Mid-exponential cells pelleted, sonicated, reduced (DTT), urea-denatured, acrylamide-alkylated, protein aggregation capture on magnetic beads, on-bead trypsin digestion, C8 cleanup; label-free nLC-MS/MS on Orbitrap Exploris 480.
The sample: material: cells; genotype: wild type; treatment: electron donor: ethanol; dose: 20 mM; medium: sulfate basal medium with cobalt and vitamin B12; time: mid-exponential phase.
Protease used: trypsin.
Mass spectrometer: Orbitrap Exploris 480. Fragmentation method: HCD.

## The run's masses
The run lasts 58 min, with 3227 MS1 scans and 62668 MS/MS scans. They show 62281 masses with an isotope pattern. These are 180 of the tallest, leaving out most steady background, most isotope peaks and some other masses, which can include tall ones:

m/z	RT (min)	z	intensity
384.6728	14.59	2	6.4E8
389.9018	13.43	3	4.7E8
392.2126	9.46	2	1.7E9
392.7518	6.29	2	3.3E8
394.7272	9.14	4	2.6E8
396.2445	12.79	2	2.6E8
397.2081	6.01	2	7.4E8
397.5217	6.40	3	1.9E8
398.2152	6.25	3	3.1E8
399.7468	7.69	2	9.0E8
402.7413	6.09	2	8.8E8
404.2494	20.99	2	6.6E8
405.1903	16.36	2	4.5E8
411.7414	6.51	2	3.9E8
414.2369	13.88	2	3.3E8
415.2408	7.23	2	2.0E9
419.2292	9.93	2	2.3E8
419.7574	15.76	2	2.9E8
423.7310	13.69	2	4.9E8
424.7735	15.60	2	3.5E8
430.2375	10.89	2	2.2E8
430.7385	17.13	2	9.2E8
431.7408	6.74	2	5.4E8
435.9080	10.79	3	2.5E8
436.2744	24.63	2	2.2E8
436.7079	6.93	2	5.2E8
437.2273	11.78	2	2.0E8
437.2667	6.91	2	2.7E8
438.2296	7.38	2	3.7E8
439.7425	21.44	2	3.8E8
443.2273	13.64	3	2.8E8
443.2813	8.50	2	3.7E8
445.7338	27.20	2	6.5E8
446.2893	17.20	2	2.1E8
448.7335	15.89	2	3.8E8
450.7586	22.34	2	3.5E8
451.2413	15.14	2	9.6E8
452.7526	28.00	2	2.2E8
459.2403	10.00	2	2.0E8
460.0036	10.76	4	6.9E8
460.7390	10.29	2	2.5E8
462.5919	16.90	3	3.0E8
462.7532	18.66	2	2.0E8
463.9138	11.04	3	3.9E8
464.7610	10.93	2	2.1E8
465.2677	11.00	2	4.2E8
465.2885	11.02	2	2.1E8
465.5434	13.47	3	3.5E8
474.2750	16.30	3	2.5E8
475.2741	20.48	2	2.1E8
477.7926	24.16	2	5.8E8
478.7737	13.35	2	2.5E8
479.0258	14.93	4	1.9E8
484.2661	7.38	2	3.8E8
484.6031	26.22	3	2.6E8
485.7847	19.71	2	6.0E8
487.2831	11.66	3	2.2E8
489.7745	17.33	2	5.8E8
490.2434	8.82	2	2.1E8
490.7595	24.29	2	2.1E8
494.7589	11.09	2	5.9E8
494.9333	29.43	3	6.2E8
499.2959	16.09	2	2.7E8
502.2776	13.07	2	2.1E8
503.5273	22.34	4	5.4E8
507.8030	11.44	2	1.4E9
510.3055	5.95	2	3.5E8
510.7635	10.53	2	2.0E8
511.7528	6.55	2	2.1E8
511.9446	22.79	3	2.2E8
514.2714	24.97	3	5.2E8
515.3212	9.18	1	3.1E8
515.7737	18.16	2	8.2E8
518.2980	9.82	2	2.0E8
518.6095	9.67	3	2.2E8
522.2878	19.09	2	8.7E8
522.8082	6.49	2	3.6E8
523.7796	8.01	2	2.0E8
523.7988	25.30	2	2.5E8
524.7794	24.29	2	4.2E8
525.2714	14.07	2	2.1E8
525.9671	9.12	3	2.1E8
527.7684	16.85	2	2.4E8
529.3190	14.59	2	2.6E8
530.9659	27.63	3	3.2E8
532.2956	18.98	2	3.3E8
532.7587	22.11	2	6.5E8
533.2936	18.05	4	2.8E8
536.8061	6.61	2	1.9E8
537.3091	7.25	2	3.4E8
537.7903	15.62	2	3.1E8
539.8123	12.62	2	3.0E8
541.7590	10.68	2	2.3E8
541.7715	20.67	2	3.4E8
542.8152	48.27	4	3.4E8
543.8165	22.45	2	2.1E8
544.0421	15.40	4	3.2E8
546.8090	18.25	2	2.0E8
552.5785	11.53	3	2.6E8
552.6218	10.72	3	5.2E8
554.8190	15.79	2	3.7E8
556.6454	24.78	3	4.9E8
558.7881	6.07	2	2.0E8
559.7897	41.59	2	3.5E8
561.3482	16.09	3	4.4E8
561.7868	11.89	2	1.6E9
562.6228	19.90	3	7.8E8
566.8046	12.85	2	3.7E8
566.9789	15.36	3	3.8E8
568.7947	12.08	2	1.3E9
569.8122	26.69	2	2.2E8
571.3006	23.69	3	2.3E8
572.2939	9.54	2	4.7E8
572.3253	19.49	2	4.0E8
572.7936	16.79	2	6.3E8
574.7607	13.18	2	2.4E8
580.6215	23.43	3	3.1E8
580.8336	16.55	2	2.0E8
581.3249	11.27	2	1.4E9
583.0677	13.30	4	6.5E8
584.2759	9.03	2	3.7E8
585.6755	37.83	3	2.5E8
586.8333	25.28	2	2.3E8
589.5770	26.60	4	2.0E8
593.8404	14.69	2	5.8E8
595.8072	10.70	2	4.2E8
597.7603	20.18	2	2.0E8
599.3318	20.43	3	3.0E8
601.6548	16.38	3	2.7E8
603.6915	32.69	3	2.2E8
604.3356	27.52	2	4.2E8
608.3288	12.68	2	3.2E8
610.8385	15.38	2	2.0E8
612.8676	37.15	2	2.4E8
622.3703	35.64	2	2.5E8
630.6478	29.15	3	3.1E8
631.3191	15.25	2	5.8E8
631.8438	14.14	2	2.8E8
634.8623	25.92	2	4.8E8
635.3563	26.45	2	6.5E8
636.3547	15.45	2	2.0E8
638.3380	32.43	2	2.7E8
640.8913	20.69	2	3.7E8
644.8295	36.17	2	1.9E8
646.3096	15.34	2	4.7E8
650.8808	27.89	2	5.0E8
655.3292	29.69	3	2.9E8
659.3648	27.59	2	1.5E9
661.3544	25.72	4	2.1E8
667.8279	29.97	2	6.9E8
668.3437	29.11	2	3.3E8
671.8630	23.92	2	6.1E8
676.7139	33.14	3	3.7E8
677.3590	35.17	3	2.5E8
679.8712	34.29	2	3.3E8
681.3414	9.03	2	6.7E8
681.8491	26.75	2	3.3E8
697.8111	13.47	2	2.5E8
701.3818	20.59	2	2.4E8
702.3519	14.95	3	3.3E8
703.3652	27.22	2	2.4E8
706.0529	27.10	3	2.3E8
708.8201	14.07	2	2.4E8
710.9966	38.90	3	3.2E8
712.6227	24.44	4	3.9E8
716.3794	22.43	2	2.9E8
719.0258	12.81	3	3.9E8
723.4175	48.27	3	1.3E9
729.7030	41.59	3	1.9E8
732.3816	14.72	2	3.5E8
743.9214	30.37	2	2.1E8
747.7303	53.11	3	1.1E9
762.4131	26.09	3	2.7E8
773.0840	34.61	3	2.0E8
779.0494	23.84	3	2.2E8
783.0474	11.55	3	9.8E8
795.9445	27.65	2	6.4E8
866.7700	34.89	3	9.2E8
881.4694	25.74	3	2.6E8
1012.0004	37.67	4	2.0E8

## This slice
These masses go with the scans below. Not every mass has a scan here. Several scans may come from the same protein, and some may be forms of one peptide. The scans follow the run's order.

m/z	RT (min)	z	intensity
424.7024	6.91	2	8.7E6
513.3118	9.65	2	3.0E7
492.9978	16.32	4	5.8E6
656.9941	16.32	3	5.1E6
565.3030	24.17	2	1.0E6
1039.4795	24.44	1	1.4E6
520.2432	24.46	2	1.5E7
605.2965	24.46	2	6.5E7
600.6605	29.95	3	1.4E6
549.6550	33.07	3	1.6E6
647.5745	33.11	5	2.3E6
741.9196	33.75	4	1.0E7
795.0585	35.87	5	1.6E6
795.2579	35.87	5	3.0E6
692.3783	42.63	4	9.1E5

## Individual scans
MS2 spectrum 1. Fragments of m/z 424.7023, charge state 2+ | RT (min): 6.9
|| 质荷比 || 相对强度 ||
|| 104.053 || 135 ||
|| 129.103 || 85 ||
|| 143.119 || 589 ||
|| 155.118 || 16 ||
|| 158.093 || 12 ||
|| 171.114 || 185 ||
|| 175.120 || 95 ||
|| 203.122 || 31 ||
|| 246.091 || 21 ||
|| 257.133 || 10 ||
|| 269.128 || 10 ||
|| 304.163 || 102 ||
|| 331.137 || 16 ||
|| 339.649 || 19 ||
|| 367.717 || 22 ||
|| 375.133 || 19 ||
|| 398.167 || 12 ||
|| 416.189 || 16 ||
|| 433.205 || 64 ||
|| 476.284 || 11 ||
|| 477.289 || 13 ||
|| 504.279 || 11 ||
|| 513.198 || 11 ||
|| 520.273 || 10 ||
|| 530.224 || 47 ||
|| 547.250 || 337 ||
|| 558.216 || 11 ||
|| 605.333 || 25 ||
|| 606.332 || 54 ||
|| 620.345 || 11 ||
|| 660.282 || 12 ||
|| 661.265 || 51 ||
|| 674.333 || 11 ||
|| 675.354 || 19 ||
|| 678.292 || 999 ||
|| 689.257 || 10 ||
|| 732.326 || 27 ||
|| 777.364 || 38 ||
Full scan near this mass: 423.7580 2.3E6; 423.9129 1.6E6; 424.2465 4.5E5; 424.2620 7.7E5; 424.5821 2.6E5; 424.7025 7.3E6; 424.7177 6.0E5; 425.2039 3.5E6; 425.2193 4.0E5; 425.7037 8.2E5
Matched peaks:
imm M: 104.053
a2: 143.119
y1-NH3: 158.093
b2: 171.114
y1: 175.120
MN internal: 246.091
y2: 304.163
y5-NH3++: 331.137
y5++: 339.649
MNE internal: 375.133
prec-NH3++: 416.189
y3: 433.205
y4-NH3: 530.224
y4: 547.250
y5-H2O: 660.282
y5-NH3: 661.265
y5: 678.292
y6: 777.364
Ranking:
  AVMNEER (confidence 99%)

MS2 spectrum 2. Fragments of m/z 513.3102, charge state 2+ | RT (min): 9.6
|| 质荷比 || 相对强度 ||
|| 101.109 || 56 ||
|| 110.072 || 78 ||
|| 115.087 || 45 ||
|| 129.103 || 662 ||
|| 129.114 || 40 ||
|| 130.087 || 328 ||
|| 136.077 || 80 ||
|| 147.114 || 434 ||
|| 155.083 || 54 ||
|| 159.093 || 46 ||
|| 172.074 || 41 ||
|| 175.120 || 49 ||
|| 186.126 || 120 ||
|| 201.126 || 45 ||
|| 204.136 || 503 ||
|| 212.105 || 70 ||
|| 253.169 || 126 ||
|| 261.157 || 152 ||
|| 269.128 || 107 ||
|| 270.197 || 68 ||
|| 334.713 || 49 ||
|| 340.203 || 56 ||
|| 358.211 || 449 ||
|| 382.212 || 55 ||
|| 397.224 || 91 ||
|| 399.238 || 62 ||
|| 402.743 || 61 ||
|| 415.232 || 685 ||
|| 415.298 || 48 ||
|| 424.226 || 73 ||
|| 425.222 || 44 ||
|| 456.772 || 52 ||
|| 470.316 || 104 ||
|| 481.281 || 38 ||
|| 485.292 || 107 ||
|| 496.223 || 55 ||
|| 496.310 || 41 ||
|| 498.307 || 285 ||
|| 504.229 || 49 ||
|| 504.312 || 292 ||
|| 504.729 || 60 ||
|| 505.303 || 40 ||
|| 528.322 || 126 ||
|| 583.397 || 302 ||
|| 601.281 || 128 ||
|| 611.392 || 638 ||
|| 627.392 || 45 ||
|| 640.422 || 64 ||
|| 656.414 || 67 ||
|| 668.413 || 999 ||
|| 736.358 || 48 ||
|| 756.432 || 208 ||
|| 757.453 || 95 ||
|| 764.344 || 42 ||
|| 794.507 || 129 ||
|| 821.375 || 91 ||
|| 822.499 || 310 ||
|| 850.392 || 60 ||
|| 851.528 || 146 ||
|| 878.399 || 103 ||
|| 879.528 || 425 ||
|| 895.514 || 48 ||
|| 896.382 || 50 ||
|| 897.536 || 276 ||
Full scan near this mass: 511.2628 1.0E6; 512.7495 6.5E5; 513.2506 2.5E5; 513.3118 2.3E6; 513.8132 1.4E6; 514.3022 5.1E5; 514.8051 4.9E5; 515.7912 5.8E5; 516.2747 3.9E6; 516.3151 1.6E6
Matched peaks:
imm K: 101.109
y1-H2O: 129.103
imm R: 129.114
y1-NH3: 130.087
y1: 147.114
GP internal: 155.083
y2-H2O: 186.126
y2: 204.136
GPG internal: 212.105
b2-NH3: 253.169
y3: 261.157
GPGG internal: 269.128
b2: 270.197
b6++: 334.713
y4-H2O: 340.203
y4: 358.211
b3-NH3: 382.212
b3: 399.238
b8-H2O++: 402.743
y5: 415.232
y9++: 456.772
a4: 470.316
b4-NH3: 481.281
b4: 498.307
prec-H2O++: 504.312
y6: 528.322
a5: 583.397
b5: 611.392
y7: 627.392
a6: 640.422
b6: 668.413
y8: 756.432
b8: 822.499
y9-NH3: 895.514
Ranking:
  IREVIGPGGK (confidence 99%)

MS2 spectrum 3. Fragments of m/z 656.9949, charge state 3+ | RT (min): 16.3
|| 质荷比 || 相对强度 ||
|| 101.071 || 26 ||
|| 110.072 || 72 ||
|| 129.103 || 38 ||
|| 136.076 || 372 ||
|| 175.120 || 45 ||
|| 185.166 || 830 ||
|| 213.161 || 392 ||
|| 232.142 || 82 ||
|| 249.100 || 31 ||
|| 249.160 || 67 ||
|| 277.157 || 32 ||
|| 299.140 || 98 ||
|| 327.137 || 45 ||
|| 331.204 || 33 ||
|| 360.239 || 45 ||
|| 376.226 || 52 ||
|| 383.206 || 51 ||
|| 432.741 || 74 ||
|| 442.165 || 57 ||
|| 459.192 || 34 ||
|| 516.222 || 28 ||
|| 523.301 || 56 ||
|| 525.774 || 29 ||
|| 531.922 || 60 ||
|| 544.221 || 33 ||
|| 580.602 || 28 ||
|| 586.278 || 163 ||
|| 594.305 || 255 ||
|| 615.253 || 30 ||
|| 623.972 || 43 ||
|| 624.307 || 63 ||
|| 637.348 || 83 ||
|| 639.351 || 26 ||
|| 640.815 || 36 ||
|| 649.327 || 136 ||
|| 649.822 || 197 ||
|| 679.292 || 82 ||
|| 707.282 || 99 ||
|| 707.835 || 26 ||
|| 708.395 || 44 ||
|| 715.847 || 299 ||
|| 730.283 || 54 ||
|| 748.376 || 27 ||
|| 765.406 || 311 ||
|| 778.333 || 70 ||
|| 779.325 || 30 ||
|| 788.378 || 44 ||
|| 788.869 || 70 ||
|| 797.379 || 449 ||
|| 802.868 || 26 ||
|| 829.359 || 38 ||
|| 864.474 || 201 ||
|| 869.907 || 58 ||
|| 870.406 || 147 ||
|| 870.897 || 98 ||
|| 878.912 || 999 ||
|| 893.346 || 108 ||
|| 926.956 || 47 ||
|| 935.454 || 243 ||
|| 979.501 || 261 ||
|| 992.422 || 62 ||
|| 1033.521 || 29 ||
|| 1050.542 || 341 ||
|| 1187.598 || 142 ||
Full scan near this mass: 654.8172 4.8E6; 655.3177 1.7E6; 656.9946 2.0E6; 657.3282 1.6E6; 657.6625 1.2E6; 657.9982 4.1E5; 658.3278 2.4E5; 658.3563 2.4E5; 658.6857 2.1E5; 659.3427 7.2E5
Matched peaks:
imm Q: 101.071
imm H: 110.072
imm Y: 136.076
y1: 175.120
a2: 185.166
b2: 213.161
y2: 232.142
LY-CO internal: 249.160
LY internal: 277.157
YY-CO internal: 299.140
YY internal: 327.137
y3: 360.239
b3: 376.226
y7++: 383.206
y8++: 432.741
YYD internal: 442.165
y4: 523.301
y10++: 525.774
y14+++: 531.922
YDQH internal: 544.221
y15+++: 586.278
y11++: 594.305
y16+++: 623.972
y16+++ isotope: 624.307
y5: 637.348
y12-H2O++: 649.327
y12-NH3++: 649.822
y13++: 715.847
y7-NH3: 748.376
y7: 765.406
y14-H2O++: 788.378
y14-NH3++: 788.869
y14++: 797.379
y8: 864.474
y15-H2O++: 869.907
y15-NH3++: 870.406
y15++: 878.912
y16++: 935.454
y9: 979.501
y10-NH3: 1033.521
y10: 1050.542
y11: 1187.598
Ranking:
  VLYYDQHADVGANYKGR (confidence 99%)

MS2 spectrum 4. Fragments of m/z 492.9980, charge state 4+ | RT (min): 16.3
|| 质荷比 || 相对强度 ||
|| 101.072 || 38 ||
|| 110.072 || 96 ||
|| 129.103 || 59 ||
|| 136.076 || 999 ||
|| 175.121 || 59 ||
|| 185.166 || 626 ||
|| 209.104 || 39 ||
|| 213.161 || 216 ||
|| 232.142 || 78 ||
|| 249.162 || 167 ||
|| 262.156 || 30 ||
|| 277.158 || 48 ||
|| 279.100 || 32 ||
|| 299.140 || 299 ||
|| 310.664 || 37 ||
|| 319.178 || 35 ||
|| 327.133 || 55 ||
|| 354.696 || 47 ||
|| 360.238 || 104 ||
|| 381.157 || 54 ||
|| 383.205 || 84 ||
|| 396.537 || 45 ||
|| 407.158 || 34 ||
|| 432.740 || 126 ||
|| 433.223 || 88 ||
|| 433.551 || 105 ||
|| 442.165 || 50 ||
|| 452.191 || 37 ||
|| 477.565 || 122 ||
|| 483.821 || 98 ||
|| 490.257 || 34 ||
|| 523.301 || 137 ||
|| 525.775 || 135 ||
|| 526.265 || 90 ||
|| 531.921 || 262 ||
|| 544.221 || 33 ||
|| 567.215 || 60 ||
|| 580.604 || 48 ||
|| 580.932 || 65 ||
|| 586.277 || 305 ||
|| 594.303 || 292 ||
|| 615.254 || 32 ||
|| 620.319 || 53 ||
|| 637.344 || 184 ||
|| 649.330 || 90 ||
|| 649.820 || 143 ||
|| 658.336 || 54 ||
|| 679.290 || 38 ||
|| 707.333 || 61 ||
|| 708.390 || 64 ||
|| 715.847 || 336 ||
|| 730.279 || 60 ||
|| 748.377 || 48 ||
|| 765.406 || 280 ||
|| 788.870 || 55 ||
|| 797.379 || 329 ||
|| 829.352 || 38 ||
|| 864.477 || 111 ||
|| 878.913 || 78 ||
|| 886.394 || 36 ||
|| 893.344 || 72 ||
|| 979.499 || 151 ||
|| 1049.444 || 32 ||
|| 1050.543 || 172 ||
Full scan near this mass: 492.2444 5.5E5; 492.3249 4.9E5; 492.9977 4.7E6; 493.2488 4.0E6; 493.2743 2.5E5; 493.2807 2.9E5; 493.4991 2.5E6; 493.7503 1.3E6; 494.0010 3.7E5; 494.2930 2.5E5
The same neutral mass as scan 3, in a different charge state and at about the same time. Recurring here: that scan's y10, y10++, y11++, y13++, y14++, y14+++, y15++ and y15+++.
Matched peaks:
imm Q: 101.072
imm H: 110.072
imm Y: 136.076
y1: 175.121
a2: 185.166
HA internal: 209.104
b2: 213.161
y2: 232.142
LY-CO internal: 249.162
y4++: 262.156
LY internal: 277.158
YD internal: 279.100
YY-CO internal: 299.140
y5-NH3++: 310.664
y5++: 319.178
YY internal: 327.133
y6++: 354.696
y3: 360.238
DQH internal: 381.157
y7++: 383.205
y11+++: 396.537
YDQ internal: 407.158
y8++: 432.740
YYD internal: 442.165
DQHA internal: 452.191
y13+++: 477.565
y9++: 490.257
y4: 523.301
y10++: 525.775
y14+++: 531.921
YDQH internal: 544.221
y15+++: 586.277
y11++: 594.303
y5-NH3: 620.319
y5: 637.344
y12-H2O++: 649.330
y12-NH3++: 649.820
y12++: 658.336
y13-NH3++: 707.333
y6: 708.390
y13++: 715.847
y7-NH3: 748.377
y7: 765.406
y14-NH3++: 788.870
y14++: 797.379
y8: 864.477
y15++: 878.913
y9: 979.499
y10: 1050.543
Ranking:
  VLYYDQHADVGANYKGR (confidence 99%)

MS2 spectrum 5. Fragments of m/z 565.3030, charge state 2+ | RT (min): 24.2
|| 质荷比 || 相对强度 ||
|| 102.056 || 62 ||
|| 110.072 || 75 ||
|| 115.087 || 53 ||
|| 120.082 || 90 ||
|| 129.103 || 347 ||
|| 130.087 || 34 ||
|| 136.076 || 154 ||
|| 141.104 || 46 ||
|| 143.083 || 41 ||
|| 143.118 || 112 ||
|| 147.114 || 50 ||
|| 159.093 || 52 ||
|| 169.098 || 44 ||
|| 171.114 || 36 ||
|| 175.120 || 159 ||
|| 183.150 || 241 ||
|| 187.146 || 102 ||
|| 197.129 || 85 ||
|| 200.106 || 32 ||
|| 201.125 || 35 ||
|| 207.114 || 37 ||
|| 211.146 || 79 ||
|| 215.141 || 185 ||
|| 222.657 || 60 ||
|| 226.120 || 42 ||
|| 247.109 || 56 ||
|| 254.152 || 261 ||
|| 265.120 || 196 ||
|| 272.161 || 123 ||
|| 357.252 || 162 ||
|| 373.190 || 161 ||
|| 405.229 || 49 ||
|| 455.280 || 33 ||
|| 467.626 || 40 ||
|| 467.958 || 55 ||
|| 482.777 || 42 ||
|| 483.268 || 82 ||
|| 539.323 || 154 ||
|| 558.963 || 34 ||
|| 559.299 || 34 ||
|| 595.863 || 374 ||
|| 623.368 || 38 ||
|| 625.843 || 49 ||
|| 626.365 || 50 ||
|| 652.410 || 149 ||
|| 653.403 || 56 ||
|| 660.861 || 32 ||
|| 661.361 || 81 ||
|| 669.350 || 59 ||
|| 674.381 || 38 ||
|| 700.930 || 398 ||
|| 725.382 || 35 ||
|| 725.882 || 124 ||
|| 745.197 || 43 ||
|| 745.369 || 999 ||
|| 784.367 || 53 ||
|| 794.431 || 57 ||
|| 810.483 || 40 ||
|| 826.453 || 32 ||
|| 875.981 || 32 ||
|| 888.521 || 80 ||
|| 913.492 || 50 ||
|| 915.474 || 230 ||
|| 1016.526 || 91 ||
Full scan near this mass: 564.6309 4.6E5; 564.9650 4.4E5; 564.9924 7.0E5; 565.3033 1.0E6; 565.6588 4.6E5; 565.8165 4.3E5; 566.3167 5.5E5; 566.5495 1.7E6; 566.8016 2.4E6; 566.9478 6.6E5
Matched peaks:
y1: 175.120
a2: 187.146
b2-H2O: 197.129
b2: 215.141
b3-H2O: 254.152
b3: 272.161
y6++: 373.190
y3: 405.229
b7: 725.382
y6: 745.369
y8: 915.474
y9: 1016.526
Ranking:
  ITGIPQDVMR (confidence 90%)

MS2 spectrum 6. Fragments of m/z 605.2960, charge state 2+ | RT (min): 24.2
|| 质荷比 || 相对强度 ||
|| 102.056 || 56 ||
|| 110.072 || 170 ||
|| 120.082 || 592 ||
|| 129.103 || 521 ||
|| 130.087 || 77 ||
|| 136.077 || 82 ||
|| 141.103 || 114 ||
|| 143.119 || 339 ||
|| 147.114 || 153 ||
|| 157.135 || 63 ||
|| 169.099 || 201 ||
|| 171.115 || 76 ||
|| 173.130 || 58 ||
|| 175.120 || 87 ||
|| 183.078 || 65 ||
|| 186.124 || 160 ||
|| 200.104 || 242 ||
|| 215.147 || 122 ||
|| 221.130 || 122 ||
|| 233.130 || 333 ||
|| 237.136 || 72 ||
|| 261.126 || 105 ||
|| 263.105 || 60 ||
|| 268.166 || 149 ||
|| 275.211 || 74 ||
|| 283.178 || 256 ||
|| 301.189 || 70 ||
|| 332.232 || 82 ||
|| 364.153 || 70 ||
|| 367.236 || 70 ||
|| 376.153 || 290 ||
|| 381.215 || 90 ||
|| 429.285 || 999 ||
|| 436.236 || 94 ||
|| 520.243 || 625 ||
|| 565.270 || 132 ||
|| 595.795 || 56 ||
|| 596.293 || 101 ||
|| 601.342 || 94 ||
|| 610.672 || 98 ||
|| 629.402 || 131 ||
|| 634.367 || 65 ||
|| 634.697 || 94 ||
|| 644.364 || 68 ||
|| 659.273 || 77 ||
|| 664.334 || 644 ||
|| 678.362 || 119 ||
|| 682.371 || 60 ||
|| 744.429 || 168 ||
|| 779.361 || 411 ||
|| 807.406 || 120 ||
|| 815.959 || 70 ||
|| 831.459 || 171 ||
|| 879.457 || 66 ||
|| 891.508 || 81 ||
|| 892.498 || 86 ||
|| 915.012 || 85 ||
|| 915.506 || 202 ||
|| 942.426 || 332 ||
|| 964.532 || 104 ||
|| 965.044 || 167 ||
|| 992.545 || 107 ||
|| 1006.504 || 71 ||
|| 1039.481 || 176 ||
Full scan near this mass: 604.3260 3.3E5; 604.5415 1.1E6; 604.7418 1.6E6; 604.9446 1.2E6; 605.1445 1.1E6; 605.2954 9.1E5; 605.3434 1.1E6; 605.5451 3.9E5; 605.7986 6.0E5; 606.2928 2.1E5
Matched peaks:
y1-H2O: 129.103
y1-NH3: 130.087
imm Y: 136.077
a2: 143.119
y1: 147.114
b2: 171.115
b3: 268.166
PYD internal: 376.153
y3: 381.215
y9++: 520.243
prec-H2O++: 596.293
PYDPAD internal: 659.273
y6: 664.334
y7: 779.361
y8: 942.426
y9: 1039.481
Ranking:
  GIPYDPADYAK (confidence 99%)

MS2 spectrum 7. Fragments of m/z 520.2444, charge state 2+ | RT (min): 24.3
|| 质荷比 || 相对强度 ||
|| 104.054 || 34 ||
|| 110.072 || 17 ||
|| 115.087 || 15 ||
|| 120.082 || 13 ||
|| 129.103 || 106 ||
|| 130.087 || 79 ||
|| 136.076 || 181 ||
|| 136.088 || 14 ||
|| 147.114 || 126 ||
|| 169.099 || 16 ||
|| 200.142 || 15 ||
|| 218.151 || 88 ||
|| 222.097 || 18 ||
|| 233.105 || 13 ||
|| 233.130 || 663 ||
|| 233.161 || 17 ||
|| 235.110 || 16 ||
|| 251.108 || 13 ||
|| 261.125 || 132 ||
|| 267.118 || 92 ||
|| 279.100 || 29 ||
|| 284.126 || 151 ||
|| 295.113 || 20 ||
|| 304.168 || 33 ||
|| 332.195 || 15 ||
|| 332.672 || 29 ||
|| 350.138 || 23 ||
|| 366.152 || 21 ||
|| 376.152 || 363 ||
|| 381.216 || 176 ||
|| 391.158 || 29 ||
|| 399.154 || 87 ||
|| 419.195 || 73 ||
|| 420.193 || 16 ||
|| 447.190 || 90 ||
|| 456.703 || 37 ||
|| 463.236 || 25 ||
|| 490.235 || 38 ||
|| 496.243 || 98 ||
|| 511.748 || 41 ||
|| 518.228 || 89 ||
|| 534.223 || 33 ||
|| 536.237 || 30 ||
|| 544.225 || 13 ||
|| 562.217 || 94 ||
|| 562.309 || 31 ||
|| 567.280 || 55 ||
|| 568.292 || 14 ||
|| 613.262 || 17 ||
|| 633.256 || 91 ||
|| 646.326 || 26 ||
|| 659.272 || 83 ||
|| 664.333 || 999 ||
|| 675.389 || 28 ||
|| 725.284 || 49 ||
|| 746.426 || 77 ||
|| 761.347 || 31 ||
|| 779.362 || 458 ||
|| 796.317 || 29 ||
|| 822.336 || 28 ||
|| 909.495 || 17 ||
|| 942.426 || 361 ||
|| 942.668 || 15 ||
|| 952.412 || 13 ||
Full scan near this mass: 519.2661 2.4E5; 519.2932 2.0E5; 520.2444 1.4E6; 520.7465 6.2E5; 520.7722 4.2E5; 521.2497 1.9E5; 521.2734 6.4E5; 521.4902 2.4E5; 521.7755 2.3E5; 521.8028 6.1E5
Relative to scan 6, the neutral mass is about 170.10 Da lighter. The two peak together, so the shorter may have broken off the longer in the ion source. The peaks in common include scan 6's y1, y3, y6, y7 and y8.
Matched peaks:
y1-H2O: 129.103
y1-NH3: 130.087
imm Y: 136.076
y1: 147.114
PA internal: 169.099
y2-H2O: 200.142
y2: 218.151
a2: 233.130
YA internal: 235.110
b2: 261.125
YD internal: 279.100
DPA internal: 284.126
y6++: 332.672
ADY internal: 350.138
b3: 376.152
y3: 381.216
DPAD internal: 399.154
YDPA internal: 447.190
y4: 496.243
PADYA internal: 518.228
y5: 567.280
y6-H2O: 646.326
b6: 659.272
y6: 664.333
y7-H2O: 761.347
y7: 779.362
b7: 822.336
y8: 942.426
Ranking:
  PYDPADYAK (confidence 99%)

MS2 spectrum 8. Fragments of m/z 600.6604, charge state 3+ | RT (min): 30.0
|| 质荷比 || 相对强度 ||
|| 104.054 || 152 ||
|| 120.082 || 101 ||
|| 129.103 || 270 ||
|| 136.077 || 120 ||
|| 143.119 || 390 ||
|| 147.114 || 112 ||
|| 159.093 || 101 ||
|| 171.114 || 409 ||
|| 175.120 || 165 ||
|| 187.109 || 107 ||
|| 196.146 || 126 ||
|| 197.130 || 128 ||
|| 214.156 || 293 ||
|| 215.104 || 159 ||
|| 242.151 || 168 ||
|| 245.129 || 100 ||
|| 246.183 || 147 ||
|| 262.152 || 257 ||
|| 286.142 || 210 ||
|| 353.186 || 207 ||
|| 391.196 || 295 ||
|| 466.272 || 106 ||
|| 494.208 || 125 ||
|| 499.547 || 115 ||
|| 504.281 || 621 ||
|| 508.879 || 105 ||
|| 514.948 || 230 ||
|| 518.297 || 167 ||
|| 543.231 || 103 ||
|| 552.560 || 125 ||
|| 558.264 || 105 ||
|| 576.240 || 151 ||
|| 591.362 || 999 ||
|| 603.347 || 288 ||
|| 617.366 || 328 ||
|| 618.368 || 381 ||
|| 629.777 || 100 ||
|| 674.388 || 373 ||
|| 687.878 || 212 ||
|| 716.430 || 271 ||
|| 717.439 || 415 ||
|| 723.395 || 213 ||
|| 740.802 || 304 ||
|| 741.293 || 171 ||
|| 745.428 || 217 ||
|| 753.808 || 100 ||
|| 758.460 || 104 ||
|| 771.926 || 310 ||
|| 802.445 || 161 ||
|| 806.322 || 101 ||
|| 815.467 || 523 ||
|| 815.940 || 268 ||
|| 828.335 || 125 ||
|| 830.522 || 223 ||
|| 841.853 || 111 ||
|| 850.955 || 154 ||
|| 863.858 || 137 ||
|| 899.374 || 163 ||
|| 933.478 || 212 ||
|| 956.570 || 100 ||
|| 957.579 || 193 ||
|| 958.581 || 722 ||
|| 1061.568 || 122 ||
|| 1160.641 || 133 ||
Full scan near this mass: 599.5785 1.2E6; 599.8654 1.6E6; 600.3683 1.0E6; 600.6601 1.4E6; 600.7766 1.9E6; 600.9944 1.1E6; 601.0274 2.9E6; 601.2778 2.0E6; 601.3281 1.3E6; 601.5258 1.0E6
Matched peaks:
imm M: 104.054
y1-H2O: 129.103
a2: 143.119
y1: 147.114
b2: 171.114
y2: 246.183
y14+++: 514.948
y5: 617.366
y12++: 687.878
y13++: 723.395
y14++: 771.926
y7: 802.445
y16++: 850.955
y8: 933.478
y9: 1061.568
y10: 1160.641
Ranking:
  VASPADVVKMGQELEVK (confidence 99%)

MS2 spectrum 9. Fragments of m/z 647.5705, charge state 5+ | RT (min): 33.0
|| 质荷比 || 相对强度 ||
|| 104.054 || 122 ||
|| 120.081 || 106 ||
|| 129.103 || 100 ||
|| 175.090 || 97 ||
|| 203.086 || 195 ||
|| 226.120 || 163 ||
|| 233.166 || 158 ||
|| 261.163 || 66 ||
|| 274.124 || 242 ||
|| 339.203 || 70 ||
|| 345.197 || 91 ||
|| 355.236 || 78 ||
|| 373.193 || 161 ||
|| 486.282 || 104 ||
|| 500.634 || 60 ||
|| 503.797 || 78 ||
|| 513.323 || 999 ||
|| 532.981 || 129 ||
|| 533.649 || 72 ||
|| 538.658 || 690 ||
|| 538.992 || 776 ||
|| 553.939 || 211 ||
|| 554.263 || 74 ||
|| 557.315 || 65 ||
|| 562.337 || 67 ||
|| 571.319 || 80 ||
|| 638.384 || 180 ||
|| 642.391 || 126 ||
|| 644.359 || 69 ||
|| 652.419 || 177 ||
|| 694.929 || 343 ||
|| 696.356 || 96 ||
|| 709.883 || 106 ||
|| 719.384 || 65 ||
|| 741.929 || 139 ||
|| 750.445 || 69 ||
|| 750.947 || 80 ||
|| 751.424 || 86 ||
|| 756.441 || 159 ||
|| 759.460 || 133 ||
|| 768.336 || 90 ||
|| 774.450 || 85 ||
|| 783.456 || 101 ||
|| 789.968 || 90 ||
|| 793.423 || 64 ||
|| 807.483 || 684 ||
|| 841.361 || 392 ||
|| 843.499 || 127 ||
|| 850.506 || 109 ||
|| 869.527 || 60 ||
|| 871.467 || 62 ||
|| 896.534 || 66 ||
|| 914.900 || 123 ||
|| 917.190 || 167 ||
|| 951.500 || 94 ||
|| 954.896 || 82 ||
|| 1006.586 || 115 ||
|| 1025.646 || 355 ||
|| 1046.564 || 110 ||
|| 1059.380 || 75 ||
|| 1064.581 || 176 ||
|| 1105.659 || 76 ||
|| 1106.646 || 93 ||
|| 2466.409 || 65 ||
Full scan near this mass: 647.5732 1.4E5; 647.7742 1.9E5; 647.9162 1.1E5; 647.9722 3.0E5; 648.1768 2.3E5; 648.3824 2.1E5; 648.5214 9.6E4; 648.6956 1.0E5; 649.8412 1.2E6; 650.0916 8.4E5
Matched peaks:
imm M: 104.054
a2: 175.090
b2: 203.086
b3: 274.124
PQL internal: 339.203
a4: 345.197
AAVL internal: 355.236
b4: 373.193
b5: 486.282
y8++: 503.797
y14+++: 538.658
y14+++ isotope: 538.992
b6: 557.315
y15+++: 562.337
y11++: 638.384
y12++: 694.929
b14-H2O++: 709.883
y13-NH3++: 750.445
y13-NH3++ isotope: 750.947
y6: 756.441
y14++: 807.483
y7: 869.527
y8: 1006.586
y9: 1105.659
Ranking:
  MAAVLAEPRPELSALAPQLAVVHINPEKIR (confidence 90%)

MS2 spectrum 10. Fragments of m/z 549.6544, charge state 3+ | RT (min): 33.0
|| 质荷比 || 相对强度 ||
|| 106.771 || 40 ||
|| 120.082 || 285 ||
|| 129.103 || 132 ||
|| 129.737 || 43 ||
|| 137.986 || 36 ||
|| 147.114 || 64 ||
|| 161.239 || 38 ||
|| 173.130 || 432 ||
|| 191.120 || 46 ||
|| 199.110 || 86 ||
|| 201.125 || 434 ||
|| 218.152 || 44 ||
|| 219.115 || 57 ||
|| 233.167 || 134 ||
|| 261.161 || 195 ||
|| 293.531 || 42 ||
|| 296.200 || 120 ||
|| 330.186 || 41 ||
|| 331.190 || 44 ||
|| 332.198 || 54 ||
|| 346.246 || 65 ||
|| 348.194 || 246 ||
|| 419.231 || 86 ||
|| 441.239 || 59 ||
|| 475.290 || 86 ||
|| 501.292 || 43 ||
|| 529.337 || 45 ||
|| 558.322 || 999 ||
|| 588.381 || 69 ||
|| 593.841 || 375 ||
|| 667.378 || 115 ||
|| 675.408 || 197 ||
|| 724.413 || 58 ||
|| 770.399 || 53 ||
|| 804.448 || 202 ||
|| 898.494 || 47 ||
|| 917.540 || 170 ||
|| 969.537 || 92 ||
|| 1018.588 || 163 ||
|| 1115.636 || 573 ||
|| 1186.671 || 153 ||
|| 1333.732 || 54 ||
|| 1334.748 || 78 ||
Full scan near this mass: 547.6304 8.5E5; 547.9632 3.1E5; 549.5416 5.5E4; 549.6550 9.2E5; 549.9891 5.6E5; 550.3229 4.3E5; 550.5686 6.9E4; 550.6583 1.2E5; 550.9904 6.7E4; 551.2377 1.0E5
Matched peaks:
imm F: 120.082
y1-H2O: 129.103
y1: 147.114
a2: 173.130
FA-CO internal: 191.120
PT internal: 199.110
b2: 201.125
y2: 218.152
FA internal: 219.115
IF-CO internal: 233.167
IF internal: 261.161
b3-H2O: 296.200
SIF-H2O internal: 330.186
IFA internal: 332.198
y3: 346.246
SIF internal: 348.194
SIFA internal: 419.231
PTLE internal: 441.239
y4: 475.290
y10++: 558.322
y5: 588.381
y11++: 593.841
y12++: 667.378
y6: 675.408
y7: 804.448
y8: 917.540
y9: 1018.588
y10: 1115.636
y11: 1186.671
y12: 1333.732
Ranking:
  ISIFAPTLESLEKAK (confidence 99%)

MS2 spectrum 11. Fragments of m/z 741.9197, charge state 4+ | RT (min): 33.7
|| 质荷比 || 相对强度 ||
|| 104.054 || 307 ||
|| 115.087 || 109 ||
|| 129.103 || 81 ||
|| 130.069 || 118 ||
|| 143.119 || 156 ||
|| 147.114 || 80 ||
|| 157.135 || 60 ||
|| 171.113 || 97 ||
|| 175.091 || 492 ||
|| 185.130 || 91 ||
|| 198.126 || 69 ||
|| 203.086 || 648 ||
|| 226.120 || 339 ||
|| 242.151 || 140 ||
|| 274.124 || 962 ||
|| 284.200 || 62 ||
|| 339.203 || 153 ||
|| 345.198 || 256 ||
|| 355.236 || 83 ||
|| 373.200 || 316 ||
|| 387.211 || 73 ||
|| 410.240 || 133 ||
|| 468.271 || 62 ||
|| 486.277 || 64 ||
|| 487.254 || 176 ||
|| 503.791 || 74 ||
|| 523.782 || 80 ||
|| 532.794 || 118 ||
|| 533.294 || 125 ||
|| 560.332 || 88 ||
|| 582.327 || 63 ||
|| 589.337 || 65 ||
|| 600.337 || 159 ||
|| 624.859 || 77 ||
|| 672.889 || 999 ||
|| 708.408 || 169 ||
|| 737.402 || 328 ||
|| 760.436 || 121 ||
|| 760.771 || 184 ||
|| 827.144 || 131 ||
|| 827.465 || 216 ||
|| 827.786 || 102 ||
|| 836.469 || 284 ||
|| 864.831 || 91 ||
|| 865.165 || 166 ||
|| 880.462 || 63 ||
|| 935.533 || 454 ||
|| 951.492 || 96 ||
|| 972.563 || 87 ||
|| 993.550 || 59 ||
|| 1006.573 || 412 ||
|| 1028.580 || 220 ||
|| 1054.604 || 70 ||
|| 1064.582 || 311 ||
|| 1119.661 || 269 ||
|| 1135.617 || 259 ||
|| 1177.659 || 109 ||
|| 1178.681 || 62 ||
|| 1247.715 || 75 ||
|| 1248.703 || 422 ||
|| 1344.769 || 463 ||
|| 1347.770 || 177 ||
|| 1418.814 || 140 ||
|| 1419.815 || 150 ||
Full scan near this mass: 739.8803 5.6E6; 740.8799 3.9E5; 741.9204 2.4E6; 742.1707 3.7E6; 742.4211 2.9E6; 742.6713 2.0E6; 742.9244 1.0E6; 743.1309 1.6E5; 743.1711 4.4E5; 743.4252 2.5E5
Against scan 9, this peptide measures about 269.17 Da lighter. The peaks in common include scan 9's b2, b3 and b5. Shifted by that mass, divided by the ion's charge: that scan's y8 to 737.402 (y6 here), y11++ to 503.791 (y9++ here), y12++ to 560.332 (y10++ here), y14++ to 672.889 (y12++ here).
Matched peaks:
imm M: 104.054
y1-H2O: 129.103
y2-NH3++: 130.069
AV-CO internal: 143.119
y1: 147.114
LA-CO internal: 157.135
AV internal: 171.113
a2: 175.091
LA internal: 185.130
PQ-CO internal: 198.126
b2: 203.086
PQ internal: 226.120
QL internal: 242.151
b3: 274.124
AVL internal: 284.200
PQL internal: 339.203
AAVL internal: 355.236
LAPQ internal: 410.240
y8++: 468.271
b5: 486.277
y4: 487.254
y9++: 503.791
y10++: 560.332
y5-H2O: 582.327
y5: 600.337
y12++: 672.889
y13++: 708.408
y6: 737.402
y21+++: 760.436
y21+++ isotope: 760.771
y7: 836.469
y8: 935.533
y9: 1006.573
y10: 1119.661
y11: 1247.715
y12: 1344.769
Ranking:
  MAAVLAEPRPELSALAPQLAVVHINPEK (confidence 99%)

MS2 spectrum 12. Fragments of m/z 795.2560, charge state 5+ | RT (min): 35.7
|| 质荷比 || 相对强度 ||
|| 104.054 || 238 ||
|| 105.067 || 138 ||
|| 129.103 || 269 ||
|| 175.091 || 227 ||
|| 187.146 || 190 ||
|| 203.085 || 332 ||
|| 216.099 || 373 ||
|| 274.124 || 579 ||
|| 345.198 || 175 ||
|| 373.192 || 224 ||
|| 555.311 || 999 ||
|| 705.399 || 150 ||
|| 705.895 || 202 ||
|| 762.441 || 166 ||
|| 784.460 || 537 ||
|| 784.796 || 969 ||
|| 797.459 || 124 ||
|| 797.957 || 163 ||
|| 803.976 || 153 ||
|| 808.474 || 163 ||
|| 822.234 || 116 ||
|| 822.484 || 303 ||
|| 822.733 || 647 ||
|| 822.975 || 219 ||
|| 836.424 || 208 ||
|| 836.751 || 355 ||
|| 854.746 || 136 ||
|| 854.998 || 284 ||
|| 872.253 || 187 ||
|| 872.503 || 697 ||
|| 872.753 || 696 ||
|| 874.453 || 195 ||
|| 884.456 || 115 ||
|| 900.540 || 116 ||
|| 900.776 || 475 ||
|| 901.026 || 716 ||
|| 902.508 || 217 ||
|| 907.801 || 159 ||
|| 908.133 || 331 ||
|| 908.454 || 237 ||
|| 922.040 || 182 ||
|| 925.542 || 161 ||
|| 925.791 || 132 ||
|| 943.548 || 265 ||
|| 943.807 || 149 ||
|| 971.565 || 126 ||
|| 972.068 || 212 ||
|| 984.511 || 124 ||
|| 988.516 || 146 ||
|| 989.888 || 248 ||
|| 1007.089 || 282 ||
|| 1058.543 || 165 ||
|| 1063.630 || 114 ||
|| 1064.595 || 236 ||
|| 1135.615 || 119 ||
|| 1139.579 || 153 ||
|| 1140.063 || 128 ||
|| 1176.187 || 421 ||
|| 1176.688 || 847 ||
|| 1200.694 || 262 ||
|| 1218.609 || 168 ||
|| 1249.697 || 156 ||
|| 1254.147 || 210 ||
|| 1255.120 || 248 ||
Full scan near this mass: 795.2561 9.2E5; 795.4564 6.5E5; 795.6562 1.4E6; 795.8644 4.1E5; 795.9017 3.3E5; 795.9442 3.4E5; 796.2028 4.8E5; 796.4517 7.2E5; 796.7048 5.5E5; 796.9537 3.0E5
Matched peaks:
imm M: 104.054
y1-H2O: 129.103
a2: 175.091
b2: 203.085
b3: 274.124
a4: 345.198
b4: 373.192
y22+++: 784.460
y22+++ isotope: 784.796
y15++: 803.976
y16++: 872.503
y17++: 922.040
y18++: 971.565
y18++ isotope: 972.068
y19++: 1007.089
y20++: 1063.630
y22++: 1176.187
y22++ isotope: 1176.688
Ranking:
  MAAVLAEPRPELSALAPQLAVVHINPEKIREVIGPGGK at M+1 (confidence 90%)

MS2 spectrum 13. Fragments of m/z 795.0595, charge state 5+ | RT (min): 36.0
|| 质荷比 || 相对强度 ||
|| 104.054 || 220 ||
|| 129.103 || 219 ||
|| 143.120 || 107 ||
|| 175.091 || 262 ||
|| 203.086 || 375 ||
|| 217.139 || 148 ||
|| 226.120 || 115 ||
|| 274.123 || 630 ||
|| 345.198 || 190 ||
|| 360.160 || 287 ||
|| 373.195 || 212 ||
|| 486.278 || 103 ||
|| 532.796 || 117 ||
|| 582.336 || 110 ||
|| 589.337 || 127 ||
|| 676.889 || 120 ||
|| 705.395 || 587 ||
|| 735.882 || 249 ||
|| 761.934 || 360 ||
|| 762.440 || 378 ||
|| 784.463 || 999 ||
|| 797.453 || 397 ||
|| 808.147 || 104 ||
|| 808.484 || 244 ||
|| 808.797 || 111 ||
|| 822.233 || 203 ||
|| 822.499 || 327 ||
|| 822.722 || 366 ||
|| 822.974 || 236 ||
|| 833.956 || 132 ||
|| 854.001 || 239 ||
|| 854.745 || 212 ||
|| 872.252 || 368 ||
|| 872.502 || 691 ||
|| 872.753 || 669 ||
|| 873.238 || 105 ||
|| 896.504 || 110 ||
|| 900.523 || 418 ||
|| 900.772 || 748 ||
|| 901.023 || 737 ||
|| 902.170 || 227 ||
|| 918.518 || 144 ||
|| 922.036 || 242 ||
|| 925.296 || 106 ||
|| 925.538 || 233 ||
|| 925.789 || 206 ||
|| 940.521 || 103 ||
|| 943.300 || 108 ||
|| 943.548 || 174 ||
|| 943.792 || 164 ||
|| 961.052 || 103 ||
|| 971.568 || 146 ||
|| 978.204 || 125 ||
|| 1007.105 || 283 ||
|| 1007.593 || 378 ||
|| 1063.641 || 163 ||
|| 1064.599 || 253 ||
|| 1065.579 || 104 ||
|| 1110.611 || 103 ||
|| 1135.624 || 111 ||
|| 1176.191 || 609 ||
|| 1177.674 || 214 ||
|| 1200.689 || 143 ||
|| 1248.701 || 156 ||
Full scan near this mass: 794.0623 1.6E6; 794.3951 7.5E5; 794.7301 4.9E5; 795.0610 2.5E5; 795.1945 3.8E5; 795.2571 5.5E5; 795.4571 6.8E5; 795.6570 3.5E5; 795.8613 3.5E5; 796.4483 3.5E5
Compared with scan 9, the neutral mass is about 737.44 Da heavier. Shared peaks include that scan's b2, b3, b4 and b5. Shifted by that mass, divided by the ion's charge: scan 9's y8++ to 872.502 (y16++ here), y11++ to 1007.105 (y19++ here), y12++ to 1063.641 (y20++ here), y14++ to 1176.191 (y22++ here), y14+++ to 784.463 (y22+++ here).
Matched peaks:
imm M: 104.054
y1-H2O: 129.103
a2: 175.091
b2: 203.086
b3: 274.123
a4: 345.198
b4: 373.195
b5: 486.278
y22+++: 784.463
y23+++: 808.147
y23+++ isotope: 808.484
y16++: 872.502
y17++: 922.036
y18++: 971.568
y19++: 1007.105
y10-H2O: 1007.593
y20++: 1063.641
y22++: 1176.191
Ranking:
  MAAVLAEPRPELSALAPQLAVVHINPEKIREVIGPGGK (confidence 90%)

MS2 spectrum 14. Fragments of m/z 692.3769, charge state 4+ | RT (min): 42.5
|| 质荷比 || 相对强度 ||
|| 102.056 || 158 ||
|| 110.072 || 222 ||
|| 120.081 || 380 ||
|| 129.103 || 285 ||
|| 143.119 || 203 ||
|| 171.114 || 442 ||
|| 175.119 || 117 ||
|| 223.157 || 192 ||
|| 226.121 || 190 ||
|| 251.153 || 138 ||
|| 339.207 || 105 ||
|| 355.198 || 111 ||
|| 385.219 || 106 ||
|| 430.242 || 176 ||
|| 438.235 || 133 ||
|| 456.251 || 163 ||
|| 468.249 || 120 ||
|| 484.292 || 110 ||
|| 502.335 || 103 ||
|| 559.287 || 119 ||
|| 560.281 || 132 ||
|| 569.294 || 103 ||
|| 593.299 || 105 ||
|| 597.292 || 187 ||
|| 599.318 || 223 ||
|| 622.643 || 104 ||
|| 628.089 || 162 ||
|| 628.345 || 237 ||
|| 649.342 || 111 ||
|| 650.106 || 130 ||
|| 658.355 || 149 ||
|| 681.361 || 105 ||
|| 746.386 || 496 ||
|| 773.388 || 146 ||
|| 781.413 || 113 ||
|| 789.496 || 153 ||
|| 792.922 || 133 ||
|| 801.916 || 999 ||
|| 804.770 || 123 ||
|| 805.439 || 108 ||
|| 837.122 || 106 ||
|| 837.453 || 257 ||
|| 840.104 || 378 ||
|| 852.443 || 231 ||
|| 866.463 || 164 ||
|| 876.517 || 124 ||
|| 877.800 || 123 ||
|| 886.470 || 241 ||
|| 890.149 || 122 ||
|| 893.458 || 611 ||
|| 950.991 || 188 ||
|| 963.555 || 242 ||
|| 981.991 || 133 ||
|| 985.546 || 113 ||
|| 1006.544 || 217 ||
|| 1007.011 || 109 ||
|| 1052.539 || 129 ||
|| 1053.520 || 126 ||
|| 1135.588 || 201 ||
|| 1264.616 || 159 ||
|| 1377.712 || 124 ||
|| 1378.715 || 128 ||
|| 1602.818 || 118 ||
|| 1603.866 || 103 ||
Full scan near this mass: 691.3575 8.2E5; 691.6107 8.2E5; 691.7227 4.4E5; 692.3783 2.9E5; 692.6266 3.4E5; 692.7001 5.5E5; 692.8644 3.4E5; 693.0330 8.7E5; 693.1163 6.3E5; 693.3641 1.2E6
Matched peaks:
imm E: 102.056
a2: 143.119
b2: 171.114
y1: 175.119
b4: 355.198
y4: 430.242
y5: 559.287
y23++++: 628.089
y23++++ isotope: 628.345
y6: 658.355
y7: 773.388
y22+++: 804.770
y23+++: 837.122
y23+++ isotope: 837.453
y8: 886.470
y9: 985.546
Ranking:
  VASPADVVKMGQELEVKVLDVEPTGR (confidence 90%)

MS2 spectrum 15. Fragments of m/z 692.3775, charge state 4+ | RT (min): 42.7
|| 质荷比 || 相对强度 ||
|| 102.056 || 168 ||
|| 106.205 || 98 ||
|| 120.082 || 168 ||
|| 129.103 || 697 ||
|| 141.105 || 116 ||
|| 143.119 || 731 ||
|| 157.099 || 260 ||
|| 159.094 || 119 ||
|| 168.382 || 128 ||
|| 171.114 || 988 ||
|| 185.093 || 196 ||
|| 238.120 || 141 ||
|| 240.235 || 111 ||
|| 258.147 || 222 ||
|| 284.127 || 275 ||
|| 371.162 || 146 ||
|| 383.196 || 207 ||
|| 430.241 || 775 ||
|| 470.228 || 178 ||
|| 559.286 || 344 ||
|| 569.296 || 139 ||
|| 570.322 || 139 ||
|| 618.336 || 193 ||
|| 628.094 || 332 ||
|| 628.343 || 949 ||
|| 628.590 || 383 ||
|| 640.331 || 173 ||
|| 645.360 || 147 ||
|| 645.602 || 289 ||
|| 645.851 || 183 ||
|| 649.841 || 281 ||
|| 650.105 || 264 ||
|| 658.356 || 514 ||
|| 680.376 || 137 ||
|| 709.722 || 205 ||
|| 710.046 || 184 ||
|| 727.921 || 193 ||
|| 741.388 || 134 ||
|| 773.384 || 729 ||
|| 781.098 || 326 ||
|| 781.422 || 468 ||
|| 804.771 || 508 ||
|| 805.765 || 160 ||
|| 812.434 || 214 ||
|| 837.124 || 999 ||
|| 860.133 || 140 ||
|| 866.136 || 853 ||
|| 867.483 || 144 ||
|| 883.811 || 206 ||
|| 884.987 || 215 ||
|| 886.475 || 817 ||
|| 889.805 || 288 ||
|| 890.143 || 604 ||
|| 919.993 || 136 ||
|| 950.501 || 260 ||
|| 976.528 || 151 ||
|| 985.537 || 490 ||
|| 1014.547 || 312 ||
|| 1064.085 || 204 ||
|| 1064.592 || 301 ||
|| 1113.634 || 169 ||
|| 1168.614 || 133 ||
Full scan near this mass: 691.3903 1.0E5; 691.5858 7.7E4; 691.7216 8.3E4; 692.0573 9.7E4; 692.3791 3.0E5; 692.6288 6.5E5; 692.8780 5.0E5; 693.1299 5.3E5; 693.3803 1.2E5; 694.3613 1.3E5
Same precursor as scan 14 and at about the same time. Recurring here: scan 14's y5, y6, y7, y8, y9, y22+++, y23+++ and y23++++.
Matched peaks:
imm E: 102.056
a2: 143.119
SP-CO internal: 157.099
b2: 171.114
SP internal: 185.093
b3: 258.147
PAD internal: 284.127
PADV internal: 383.196
y4: 430.241
y5: 559.286
y23++++: 628.094
y23++++ isotope: 628.343
y23++++ 2nd isotope: 628.590
b7: 640.331
y6: 658.356
y19+++: 709.722
y13++: 727.921
y7: 773.384
y21+++: 781.098
y22+++: 804.771
y23+++: 837.124
y24+++: 866.136
b9: 867.483
y16++: 884.987
y8: 886.475
y25+++: 889.805
y25+++ isotope: 890.143
y17++: 950.501
y9: 985.537
y18++: 1014.547
y19++: 1064.085
y19++ isotope: 1064.592
y10: 1113.634
Ranking:
  VASPADVVKMGQELEVKVLDVEPTGR (confidence 99%)

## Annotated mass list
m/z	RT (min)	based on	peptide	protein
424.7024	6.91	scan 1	AVMNEER	pnp
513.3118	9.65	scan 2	IREVIGPGGK	pnp
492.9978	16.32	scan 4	VLYYDQHADVGANYKGR	pnp
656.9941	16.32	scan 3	VLYYDQHADVGANYKGR	pnp
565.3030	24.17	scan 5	ITGIPQDVMR	pnp
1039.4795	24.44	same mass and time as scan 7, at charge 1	PYDPADYAK	pnp
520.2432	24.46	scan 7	PYDPADYAK	pnp
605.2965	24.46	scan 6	GIPYDPADYAK	pnp
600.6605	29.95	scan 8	VASPADVVKMGQELEVK	pnp
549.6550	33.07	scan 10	ISIFAPTLESLEKAK	pnp
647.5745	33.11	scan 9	MAAVLAEPRPELSALAPQLAVVHINPEKIR	pnp
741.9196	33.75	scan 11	MAAVLAEPRPELSALAPQLAVVHINPEK	pnp
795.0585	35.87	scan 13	MAAVLAEPRPELSALAPQLAVVHINPEKIREVIGPGGK	pnp
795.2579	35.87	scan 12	MAAVLAEPRPELSALAPQLAVVHINPEKIREVIGPGGK at M+1	pnp
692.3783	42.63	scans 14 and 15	VASPADVVKMGQELEVKVLDVEPTGR	pnp

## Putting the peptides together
- Scans 1, 2, 3, 4, 5, 6, 7, 8, 9, 10, 11, 12, 13, 14 and 15: 12 peptides of Polyribonucleotide nucleotidyltransferase (pnp, A0A4V0YQN0, Solidesulfovibrio carbinolicus). These scans cover residues 517-526, 543-580, 601-615, 618-634, 665-690 and 697-714 of its 749 residues.